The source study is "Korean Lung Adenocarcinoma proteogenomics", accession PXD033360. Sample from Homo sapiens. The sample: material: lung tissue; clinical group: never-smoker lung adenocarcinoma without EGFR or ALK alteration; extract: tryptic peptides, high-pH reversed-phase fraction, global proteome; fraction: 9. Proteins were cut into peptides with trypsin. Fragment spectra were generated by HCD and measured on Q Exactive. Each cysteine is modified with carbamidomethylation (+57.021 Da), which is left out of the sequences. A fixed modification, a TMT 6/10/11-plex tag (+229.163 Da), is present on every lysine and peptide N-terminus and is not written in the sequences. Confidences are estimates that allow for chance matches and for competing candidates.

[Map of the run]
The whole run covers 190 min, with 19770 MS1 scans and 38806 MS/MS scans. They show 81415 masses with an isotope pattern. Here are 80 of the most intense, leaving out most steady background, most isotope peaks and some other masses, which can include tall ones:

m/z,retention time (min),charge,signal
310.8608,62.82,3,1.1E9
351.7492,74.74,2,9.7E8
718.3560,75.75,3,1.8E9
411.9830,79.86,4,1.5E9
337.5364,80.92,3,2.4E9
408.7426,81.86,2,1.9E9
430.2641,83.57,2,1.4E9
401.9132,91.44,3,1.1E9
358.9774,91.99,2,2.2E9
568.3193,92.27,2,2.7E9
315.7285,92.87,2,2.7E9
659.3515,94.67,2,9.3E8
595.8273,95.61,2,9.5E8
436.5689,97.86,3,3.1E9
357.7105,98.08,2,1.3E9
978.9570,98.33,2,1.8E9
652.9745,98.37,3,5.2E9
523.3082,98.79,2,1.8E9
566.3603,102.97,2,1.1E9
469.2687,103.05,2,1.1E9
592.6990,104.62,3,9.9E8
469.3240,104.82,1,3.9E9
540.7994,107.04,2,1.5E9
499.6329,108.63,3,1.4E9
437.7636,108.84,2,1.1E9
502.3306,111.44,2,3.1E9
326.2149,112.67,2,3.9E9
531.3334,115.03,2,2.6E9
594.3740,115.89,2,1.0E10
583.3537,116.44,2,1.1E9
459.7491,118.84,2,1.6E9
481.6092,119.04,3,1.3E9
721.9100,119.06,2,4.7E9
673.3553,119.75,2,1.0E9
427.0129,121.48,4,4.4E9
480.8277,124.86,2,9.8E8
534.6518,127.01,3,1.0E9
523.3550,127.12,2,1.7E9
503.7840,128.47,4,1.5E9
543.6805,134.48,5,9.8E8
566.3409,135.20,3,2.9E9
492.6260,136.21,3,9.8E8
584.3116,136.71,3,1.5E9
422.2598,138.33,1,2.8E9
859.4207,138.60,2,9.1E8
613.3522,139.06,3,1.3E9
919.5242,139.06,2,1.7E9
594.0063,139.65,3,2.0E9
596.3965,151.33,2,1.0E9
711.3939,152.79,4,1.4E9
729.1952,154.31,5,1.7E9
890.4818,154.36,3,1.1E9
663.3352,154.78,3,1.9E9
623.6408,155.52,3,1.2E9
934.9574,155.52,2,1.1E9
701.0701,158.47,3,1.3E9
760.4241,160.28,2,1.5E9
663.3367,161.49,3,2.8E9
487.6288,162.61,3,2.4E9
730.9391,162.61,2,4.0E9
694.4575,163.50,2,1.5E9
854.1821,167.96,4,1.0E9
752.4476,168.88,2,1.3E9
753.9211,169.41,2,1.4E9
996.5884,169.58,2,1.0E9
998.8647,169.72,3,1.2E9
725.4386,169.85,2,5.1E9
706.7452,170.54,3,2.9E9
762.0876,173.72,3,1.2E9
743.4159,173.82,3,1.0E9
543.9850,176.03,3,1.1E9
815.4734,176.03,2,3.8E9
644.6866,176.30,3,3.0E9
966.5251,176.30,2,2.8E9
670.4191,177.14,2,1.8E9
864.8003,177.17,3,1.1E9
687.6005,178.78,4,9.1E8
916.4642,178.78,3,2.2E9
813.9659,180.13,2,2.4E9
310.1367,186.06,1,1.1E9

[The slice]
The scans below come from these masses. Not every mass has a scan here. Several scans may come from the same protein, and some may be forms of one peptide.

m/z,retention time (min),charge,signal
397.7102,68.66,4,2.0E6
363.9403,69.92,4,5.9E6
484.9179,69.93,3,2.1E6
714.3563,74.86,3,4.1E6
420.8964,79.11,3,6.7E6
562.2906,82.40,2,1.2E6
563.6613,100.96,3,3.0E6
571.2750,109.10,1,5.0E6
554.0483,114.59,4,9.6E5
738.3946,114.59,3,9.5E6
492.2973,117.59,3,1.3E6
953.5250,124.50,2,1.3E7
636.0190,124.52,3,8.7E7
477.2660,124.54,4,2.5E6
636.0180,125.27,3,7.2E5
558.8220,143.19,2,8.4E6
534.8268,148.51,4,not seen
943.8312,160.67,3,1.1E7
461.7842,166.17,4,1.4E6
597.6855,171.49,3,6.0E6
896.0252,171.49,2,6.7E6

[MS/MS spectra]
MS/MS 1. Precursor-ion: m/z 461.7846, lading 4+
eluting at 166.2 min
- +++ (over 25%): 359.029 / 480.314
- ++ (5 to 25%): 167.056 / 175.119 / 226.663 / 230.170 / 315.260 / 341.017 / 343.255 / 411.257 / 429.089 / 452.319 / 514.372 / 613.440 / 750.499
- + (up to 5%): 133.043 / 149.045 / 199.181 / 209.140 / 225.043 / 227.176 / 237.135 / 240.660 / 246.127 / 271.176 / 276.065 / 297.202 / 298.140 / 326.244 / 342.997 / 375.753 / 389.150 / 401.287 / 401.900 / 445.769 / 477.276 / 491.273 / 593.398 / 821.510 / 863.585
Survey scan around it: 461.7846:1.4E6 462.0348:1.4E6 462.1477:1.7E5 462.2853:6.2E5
Candidate: LHLLDCIHVLLIR (very strong)
Source protein: Nuclear pore complex protein Nup155 (NUP155, O75694)
Annotated peaks:
480.314 → b2+
343.255 → b1+
514.372 → y4+
613.440 → y5+
230.170 → tag ion
750.499 → y6+
175.119 → y1+
315.260 → a1+
411.257 → b5++
452.319 → a2+
401.287 → y3+
240.660 → b2++
199.181 → internal-LL-CO
593.398 → b3+
271.176 → y2-NH3+
491.273 → b6++
297.202 → b3++
389.150 → internal-LDC
133.043 → immonium C(cam)
276.065 → internal-DC
821.510 → b5+
209.140 → internal-HV-CO
375.753 → y6++
227.176 → internal-LL
237.135 → internal-HV
863.585 → y7+
326.244 → internal-VLL

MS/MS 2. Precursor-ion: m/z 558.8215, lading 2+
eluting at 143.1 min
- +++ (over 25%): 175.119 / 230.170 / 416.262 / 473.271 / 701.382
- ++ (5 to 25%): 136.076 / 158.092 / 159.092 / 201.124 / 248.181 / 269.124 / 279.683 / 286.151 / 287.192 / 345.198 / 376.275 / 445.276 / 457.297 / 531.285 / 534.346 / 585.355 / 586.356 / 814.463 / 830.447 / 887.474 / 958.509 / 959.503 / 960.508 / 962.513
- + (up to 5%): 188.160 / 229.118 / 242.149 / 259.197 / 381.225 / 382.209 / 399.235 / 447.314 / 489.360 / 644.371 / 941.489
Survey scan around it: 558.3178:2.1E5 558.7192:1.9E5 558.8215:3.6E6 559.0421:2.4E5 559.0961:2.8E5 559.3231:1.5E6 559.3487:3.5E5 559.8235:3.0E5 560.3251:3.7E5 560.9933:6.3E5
Candidate: GWIDLQR (very strong)
Source protein: Core-binding factor subunit beta (CBFB, Q13951)
Annotated peaks:
701.382 → b4+
416.262 → y3+
175.119 → y1+
230.170 → tag ion
473.271 → b2+
445.276 → a2+
287.192 → b1+
586.356 → b3+
814.463 → b5+
286.151 → y2-NH3+
159.092 → immonium W
531.285 → y4+
158.092 → y1-NH3+
201.124 → internal-ID-CO
830.447 → y6+
242.149 → internal-LQ
644.371 → y5+
229.118 → internal-ID
259.197 → a1+
399.235 → y3-NH3+

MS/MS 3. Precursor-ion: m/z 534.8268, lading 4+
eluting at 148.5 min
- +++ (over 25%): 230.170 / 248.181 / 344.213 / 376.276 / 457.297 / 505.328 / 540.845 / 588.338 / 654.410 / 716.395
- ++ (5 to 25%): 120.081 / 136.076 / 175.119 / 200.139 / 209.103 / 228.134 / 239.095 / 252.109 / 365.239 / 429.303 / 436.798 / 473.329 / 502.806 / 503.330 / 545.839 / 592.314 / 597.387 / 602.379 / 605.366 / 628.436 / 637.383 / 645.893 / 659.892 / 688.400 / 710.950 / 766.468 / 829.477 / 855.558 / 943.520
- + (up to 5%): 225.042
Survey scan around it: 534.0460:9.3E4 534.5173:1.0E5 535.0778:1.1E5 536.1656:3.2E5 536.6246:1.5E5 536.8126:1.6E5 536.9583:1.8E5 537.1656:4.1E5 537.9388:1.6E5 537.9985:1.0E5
Candidate: NLMQLNLAHNILRK (very strong)
Source protein: Prolargin (PRELP, P51888)
Annotated peaks:
457.297 → b2+
588.338 → b3+
230.170 → tag ion
376.276 → y1+
716.395 → b4+
654.410 → y9++
344.213 → b1+
540.845 → y7++
505.328 → y6++
597.387 → y8++
429.303 → a2+
645.893 → y9-NH3++
688.400 → a4+
436.798 → y5++
710.950 → y10++
855.558 → y5-NH3+
628.436 → y3-NH3+
943.520 → b6+
200.139 → internal-LN-CO
829.477 → b5+
766.468 → y11-NH3++
228.134 → internal-LN
209.103 → internal-AH
252.109 → internal-HN

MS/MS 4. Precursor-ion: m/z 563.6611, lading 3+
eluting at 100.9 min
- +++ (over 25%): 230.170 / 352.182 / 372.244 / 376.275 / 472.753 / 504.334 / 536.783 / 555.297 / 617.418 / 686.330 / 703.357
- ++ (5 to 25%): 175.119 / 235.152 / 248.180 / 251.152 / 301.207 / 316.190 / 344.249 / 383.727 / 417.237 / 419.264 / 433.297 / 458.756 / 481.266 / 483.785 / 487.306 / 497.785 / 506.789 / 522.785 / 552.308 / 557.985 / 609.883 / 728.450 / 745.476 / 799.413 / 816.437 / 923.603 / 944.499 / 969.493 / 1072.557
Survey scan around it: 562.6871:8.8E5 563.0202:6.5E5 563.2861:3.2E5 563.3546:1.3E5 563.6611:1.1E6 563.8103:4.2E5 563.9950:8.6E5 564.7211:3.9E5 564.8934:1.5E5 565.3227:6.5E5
Candidate: RDSDIQQLQK (very strong)
Source protein: Mediator of RNA polymerase II transcription subunit 4 (MED4, Q9NPJ6)
Annotated peaks:
352.182 → b4++
230.170 → tag ion
504.334 → y2+
376.275 → y1+
472.753 → b6++
703.357 → b4+
617.418 → y3+
536.783 → b7++
686.330 → b4-NH3+
487.306 → y2-NH3+
944.499 → b6+
557.985 → prec-NH3+++
251.152 → b2++
745.476 → y4+
728.450 → y4-NH3+
816.437 → b5+
1072.557 → b7+
799.413 → b5-NH3+

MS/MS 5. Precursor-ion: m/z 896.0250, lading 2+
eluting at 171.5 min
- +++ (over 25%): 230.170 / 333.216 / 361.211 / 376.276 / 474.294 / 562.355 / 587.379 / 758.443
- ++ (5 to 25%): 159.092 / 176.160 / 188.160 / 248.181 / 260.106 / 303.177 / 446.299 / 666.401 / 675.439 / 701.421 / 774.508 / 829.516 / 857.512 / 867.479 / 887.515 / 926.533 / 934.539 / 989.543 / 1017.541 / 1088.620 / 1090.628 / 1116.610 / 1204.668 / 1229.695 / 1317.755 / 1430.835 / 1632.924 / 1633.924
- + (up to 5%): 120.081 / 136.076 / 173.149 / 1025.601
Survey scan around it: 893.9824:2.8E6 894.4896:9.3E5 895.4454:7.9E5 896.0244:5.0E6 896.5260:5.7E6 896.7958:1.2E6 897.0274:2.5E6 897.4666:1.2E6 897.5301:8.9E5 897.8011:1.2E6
Candidate: MILNGVCVIWK (very strong)
Source protein: Core-binding factor subunit beta (CBFB, Q13951)
Annotated peaks:
230.170 → tag ion
361.211 → b1+
562.355 → y2+
474.294 → b2+
376.276 → y1+
333.216 → a1+
587.379 → b3+
758.443 → b5+
1017.541 → b7+
857.512 → b6+
701.421 → b4+
675.439 → y3+
1116.610 → b8+
446.299 → a2+
934.539 → y5+
1090.628 → y7+
774.508 → y4+
1229.695 → b9+
829.516 → a6+
1204.668 → y8+
989.543 → a7+
1317.755 → y9+
260.106 → internal-VC
1088.620 → a8+
159.092 → immonium W
887.515 → prec-NH3++
1430.835 → y10+

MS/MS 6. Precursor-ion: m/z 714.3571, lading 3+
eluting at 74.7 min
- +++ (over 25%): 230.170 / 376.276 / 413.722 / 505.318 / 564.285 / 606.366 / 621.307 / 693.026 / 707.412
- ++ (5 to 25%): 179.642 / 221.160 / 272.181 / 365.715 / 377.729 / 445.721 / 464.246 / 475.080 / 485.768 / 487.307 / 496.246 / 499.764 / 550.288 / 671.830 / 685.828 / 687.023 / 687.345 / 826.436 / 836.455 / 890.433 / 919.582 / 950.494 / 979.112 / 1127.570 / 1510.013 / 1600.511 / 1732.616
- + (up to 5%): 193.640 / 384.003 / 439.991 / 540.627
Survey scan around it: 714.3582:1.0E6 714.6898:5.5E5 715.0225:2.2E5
Candidate: RM(+15.99)QNDTAENETTEK (very strong)
Source protein: Caldesmon (CALD1, Q05682)
Annotated peaks:
606.366 → y3+
707.412 → y4+
376.276 → y1+
505.318 → y2+
230.170 → tag ion
693.026 → prec-CH4SO+++
836.455 → y5+
445.721 → b5++
1127.570 → b8-CH4SO+
496.246 → b6++
950.494 → y6+
826.436 → b5-CH4SO+
487.307 → y2-H2O+
890.433 → b5+
193.640 → b1++

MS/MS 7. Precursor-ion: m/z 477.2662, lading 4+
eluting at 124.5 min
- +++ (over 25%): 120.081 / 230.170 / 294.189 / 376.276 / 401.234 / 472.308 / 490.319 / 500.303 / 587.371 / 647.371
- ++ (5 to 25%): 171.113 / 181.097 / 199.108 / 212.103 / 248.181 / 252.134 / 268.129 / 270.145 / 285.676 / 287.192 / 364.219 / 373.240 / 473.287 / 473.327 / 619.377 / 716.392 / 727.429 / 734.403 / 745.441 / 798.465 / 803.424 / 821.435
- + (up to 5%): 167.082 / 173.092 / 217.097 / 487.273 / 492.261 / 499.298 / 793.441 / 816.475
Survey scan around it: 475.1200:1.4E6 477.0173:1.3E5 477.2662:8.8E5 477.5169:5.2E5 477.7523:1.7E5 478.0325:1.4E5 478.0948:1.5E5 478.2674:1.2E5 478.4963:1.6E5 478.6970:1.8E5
Candidate: GNVFSSPTAAGTPNK (very strong)
Source protein: Caldesmon (CALD1, Q05682)
Annotated peaks:
500.303 → b3+
120.081 → immonium F
401.234 → b2+
587.371 → y3+
472.308 → a3+
490.319 → y2+
230.170 → tag ion
376.276 → y1+
294.189 → y3++
647.371 → b4+
181.097 → internal-PT-H2O
821.435 → b6+
716.392 → b5-H2O+
373.240 → a2+
252.134 → internal-PTA-H2O
734.403 → b5+
803.424 → b6-H2O+
270.145 → internal-PTA
199.108 → internal-PT
727.429 → y5-H2O+
745.441 → y5+
473.287 → y2-NH3+
619.377 → a4+
287.192 → b1+
171.113 → internal-PT-CO
285.676 → y3-NH3++
798.465 → y6-H2O+
364.219 → y5-H2O++
212.103 → internal-PN
793.441 → a6+
173.092 → internal-TA
816.475 → y6+

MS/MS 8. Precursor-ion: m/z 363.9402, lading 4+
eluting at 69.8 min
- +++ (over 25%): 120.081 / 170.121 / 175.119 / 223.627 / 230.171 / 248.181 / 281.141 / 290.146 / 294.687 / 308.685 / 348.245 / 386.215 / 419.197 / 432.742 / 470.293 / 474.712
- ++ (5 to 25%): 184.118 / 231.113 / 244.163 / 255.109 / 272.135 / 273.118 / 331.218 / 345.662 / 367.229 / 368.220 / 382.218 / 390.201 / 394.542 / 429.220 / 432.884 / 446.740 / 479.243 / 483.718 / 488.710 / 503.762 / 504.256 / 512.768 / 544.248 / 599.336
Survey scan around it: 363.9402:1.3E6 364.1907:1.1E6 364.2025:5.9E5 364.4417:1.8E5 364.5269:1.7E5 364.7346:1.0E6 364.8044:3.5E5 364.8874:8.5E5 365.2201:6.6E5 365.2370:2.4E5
Candidate: TREFEDRDR (very strong)
Source protein: Core-binding factor subunit beta (CBFB, Q13951)
Annotated peaks:
175.119 → y1+
281.141 → y4++
230.171 → tag ion
223.627 → y3++
120.081 → immonium F
290.146 → y2+
419.197 → y6++
308.685 → b3++
474.712 → y7-H2O++
470.293 → b2-NH3+
331.218 → b1+
446.740 → b5++
544.248 → y4-NH3+
382.218 → b4++
244.163 → b2++
272.135 → y2-H2O+
483.718 → y7++
504.256 → b6++
599.336 → b3-NH3+
273.118 → y2-NH3+
429.220 → y3-NH3+
345.662 → y5++

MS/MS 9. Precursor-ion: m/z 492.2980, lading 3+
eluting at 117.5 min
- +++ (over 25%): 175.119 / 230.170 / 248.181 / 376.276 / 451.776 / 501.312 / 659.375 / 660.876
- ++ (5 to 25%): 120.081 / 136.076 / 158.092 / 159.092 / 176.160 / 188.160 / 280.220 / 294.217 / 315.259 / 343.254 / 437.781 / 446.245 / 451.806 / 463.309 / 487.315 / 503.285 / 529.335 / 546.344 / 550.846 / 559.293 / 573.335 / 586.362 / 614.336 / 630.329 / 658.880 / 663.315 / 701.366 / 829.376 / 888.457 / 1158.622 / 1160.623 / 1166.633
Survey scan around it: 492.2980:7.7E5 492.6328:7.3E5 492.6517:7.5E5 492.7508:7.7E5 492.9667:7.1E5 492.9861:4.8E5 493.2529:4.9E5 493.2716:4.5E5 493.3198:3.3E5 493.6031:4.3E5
Candidate: KWEVVAER (very strong)
Source protein: DNA polymerase subunit gamma-1 (POLG, P54098)
Annotated peaks:
230.170 → tag ion
451.776 → b3++
175.119 → y1+
501.312 → b4++
550.846 → b5++
888.457 → y7+
573.335 → y5+
158.092 → y1-NH3+
586.362 → b6++
159.092 → immonium W
294.217 → b1++

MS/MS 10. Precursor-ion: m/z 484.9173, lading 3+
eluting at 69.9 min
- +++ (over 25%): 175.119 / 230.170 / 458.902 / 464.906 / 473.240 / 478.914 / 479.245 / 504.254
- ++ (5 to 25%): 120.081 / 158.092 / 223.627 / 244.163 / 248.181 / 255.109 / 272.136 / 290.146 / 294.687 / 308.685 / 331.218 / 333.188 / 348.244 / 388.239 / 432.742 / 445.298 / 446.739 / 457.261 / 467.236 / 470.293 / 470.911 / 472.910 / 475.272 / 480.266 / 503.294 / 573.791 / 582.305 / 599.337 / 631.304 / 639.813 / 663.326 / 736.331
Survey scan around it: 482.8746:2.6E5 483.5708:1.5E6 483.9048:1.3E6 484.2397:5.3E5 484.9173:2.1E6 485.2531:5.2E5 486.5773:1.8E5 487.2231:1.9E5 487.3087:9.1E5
Same neutral mass as scan 8, at another charge and at about the same time. Recurring here: that scan's b1+, b2++, b3++, b5++, b6++, y1+, y2+ and y3++.
Candidate: TREFEDRDR (very strong)
Source protein: Core-binding factor subunit beta (CBFB, Q13951)
Annotated peaks:
175.119 → y1+
230.170 → tag ion
479.245 → prec-NH3+++
478.914 → prec-H2O+++
504.254 → b6++
120.081 → immonium F
272.136 → y2-H2O+
599.337 → b3-NH3+
631.304 → b8-NH3++
158.092 → y1-NH3+
470.293 → b2-NH3+
446.739 → b5++
573.791 → b7-NH3++
639.813 → b8++
582.305 → b7++
244.163 → b2++
331.218 → b1+
290.146 → y2+
308.685 → b3++
223.627 → y3++

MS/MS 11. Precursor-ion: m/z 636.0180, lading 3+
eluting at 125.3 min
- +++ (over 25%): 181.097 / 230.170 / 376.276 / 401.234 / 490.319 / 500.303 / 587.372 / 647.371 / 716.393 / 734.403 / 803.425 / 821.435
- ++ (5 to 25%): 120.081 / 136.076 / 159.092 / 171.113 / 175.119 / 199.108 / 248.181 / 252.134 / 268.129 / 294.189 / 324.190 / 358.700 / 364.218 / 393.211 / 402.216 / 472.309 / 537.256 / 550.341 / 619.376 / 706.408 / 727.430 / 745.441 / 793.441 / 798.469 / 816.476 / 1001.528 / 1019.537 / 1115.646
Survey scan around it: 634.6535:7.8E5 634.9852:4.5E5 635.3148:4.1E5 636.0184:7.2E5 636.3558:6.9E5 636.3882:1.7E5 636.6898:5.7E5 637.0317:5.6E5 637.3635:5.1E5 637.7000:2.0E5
The same neutral mass as scan 7, in a different charge state. Recurring here: scan 7's b5+, b6+, y1+, y2+, y3+, y3++, y5+ and y6+.
Candidate: GNVFSSPTAAGTPNK (very strong)
Source protein: Caldesmon (CALD1, Q05682)
Annotated peaks:
587.372 → y3+
821.435 → b6+
500.303 → b3+
230.170 → tag ion
376.276 → y1+
647.371 → b4+
490.319 → y2+
734.403 → b5+
803.425 → b6-H2O+
181.097 → internal-PT-H2O
401.234 → b2+
716.393 → b5-H2O+
294.189 → y3++
745.441 → y5+
472.309 → a3+
120.081 → immonium F
727.430 → y5-H2O+
793.441 → a6+
171.113 → internal-PT-CO
798.469 → y6-H2O+
199.108 → internal-PT
816.476 → y6+
619.376 → a4+
364.218 → y5-H2O++
706.408 → a5+
1001.528 → b8-H2O+
1019.537 → b8+

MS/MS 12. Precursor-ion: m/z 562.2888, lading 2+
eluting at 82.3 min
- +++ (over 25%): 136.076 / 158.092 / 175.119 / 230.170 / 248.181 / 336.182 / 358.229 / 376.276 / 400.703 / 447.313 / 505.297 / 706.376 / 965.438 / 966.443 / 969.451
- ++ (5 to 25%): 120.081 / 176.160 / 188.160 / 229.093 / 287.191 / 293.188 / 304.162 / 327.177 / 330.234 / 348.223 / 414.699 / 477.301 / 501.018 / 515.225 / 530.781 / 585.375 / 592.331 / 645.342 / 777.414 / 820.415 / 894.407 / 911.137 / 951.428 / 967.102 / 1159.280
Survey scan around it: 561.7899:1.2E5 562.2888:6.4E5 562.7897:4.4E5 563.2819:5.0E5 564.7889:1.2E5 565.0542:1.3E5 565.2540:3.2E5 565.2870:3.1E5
Candidate: GAFSNNER (very strong)
Source protein: Rho guanine nucleotide exchange factor 3 (ARHGEF3, Q9NR81)
Annotated peaks:
230.170 → tag ion
175.119 → y1+
505.297 → b3+
706.376 → b5+
158.092 → y1-NH3+
358.229 → b2+
592.331 → b4+
330.234 → a2+
820.415 → b6+
287.191 → b1+
477.301 → a3+
515.225 → y4-NH3+
120.081 → immonium F
304.162 → y2+

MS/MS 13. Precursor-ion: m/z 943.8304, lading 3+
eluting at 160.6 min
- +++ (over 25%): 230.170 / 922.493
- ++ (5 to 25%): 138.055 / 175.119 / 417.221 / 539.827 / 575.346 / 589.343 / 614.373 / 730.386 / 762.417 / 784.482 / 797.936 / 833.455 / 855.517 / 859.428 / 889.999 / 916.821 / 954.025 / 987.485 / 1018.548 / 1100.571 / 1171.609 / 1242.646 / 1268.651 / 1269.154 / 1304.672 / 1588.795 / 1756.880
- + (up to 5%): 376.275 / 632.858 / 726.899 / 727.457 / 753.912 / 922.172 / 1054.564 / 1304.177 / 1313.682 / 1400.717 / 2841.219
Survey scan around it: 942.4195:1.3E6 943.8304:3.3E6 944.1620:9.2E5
Candidate: PSSLLGAAM(+15.99)PASTSAAALQEALENAGR (strong)
Source protein: Nuclear pore complex protein Nup155 (NUP155, O75694)
Annotated peaks:
922.493 → prec-CH4SO+++
230.170 → tag ion
1588.795 → y16+
417.221 → y4+
1756.880 → y18+
730.386 → y7+
1171.609 → y11+
1242.646 → y12+
1100.571 → y10+
987.485 → y9+
784.482 → b6+
855.517 → b7+
614.373 → b4+
175.119 → y1+
859.428 → y8+
1400.717 → y14+
727.457 → b5+
1313.682 → y13+

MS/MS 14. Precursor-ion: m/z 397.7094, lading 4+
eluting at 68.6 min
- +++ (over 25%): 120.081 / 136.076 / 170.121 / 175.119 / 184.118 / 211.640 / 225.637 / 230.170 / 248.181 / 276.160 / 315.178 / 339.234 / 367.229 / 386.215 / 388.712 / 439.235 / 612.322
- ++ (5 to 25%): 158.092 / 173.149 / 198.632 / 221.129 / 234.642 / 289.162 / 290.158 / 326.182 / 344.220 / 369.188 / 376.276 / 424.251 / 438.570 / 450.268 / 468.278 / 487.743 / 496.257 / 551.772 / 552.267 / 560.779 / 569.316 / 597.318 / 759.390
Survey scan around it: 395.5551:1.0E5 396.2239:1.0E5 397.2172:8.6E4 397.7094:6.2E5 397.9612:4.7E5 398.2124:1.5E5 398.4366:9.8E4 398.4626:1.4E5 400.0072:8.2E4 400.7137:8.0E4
Candidate: HTENTFSRPGGR (very strong)
Source protein: Caldesmon (CALD1, Q05682)
Annotated peaks:
230.170 → tag ion
386.215 → y4+
367.229 → b1+
439.235 → y8++
184.118 → b1++
315.178 → y6++
612.322 → y6-NH3+
175.119 → y1+
388.712 → y7++
120.081 → immonium F
225.637 → b2-H2O++
339.234 → a1+
496.257 → y9++
369.188 → y4-NH3+
560.779 → y10++
234.642 → b2++
450.268 → b2-H2O+
759.390 → y7-NH3+
468.278 → b2+
552.267 → y10-NH3++
158.092 → y1-NH3+
487.743 → y9-NH3++
290.158 → b3-H2O++
289.162 → y3+
551.772 → y10-H2O++
597.318 → b3+

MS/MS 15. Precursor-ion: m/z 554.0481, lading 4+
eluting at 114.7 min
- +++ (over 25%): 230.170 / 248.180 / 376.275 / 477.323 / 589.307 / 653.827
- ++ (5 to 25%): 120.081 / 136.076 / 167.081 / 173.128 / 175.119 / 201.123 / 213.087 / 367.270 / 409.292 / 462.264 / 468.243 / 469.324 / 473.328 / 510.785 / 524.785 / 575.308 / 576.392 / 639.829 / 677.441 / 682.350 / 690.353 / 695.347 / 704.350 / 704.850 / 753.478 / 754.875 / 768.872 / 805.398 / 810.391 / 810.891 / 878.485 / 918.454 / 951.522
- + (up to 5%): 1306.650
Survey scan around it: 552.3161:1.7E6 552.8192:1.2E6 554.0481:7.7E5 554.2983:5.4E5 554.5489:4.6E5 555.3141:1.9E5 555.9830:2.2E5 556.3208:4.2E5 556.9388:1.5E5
Candidate: QERYEIEETETVTK (very strong)
Source protein: Caldesmon (CALD1, Q05682)
Annotated peaks:
477.323 → y2+
376.275 → y1+
230.170 → tag ion
653.827 → b8++
589.307 → b7++
768.872 → b10++
468.243 → b5++
810.891 → b11-H2O++ iso1
695.347 → b9-H2O++
810.391 → b11-H2O++
704.850 → b9++ iso1
704.350 → b9++
576.392 → y3+
524.785 → b6++
918.454 → b5-NH3+
136.076 → immonium Y
173.128 → internal-TV-CO
677.441 → y4+
201.123 → internal-TV
1306.650 → b8+

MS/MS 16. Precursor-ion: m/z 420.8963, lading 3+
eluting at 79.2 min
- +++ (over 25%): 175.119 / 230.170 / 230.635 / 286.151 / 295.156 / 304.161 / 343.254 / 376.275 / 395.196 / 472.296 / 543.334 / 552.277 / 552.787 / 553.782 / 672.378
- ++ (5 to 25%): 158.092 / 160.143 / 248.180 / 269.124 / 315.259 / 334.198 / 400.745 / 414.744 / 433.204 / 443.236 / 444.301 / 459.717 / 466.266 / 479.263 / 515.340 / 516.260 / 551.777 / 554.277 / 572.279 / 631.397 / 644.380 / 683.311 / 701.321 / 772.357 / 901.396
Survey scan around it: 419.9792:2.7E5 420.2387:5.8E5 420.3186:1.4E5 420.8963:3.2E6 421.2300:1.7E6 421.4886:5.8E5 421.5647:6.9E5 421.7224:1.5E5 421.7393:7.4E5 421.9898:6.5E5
Candidate: LEAEERER (very strong)
Source protein: Caldesmon (CALD1, Q05682)
Annotated peaks:
472.296 → b2+
295.156 → y4++
230.170 → tag ion
175.119 → y1+
343.254 → b1+
543.334 → b3+
286.151 → y2-H2O+
304.161 → y2+
230.635 → y3++
672.378 → b4+
395.196 → y6++
572.279 → y4-NH3+
901.396 → y7-NH3+
772.357 → y6-NH3+
701.321 → y5-NH3+
644.380 → a4+
315.259 → a1+
459.717 → y7++
443.236 → y3-NH3+
515.340 → a3+
479.263 → b6++
444.301 → a2+
158.092 → y1-NH3+

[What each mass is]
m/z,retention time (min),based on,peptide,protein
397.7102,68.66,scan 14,HTENTFSRPGGR,CALD1
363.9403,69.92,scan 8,TREFEDRDR,CBFB
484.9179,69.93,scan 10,TREFEDRDR,CBFB
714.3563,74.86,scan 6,RM(+15.99)QNDTAENETTEK,CALD1
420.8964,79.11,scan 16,LEAEERER,CALD1
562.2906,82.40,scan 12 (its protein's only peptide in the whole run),GAFSNNER,ARHGEF3 (rests on one peptide)
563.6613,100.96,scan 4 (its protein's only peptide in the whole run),RDSDIQQLQK,MED4 (rests on one peptide)
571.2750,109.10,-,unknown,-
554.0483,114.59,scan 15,QERYEIEETETVTK,CALD1
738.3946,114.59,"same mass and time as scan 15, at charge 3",QERYEIEETETVTK,CALD1
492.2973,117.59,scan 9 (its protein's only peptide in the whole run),KWEVVAER,POLG (rests on one peptide)
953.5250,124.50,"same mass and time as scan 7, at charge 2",GNVFSSPTAAGTPNK,CALD1
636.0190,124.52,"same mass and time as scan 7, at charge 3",GNVFSSPTAAGTPNK,CALD1
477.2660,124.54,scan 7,GNVFSSPTAAGTPNK,CALD1
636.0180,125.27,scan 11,GNVFSSPTAAGTPNK,CALD1
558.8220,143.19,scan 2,GWIDLQR,CBFB
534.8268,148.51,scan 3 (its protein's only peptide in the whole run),NLMQLNLAHNILRK,PRELP (rests on one peptide)
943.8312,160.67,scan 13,PSSLLGAAM(+15.99)PASTSAAALQEALENAGR,NUP155
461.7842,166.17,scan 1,LHLLDCIHVLLIR,NUP155
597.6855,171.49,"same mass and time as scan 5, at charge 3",MILNGVCVIWK,CBFB
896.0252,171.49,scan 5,MILNGVCVIWK,CBFB

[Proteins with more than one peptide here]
- Scans 1 and 13: 2 peptides of Nuclear pore complex protein Nup155 (NUP155, O75694). These scans cover residues 2-28 and 1321-1333 of its 1391 residues.
- Scans 2, 5, 8 and 10: 3 peptides of Core-binding factor subunit beta (CBFB, Q13951). These scans cover residues 101-118 and 150-158 of its 182 residues.
- Scans 6, 7, 11, 14, 15 and 16: 5 peptides of Caldesmon (CALD1, Q05682). These scans cover residues 136-149, 157-170, 272-279, 505-516 and 719-733 of its 793 residues.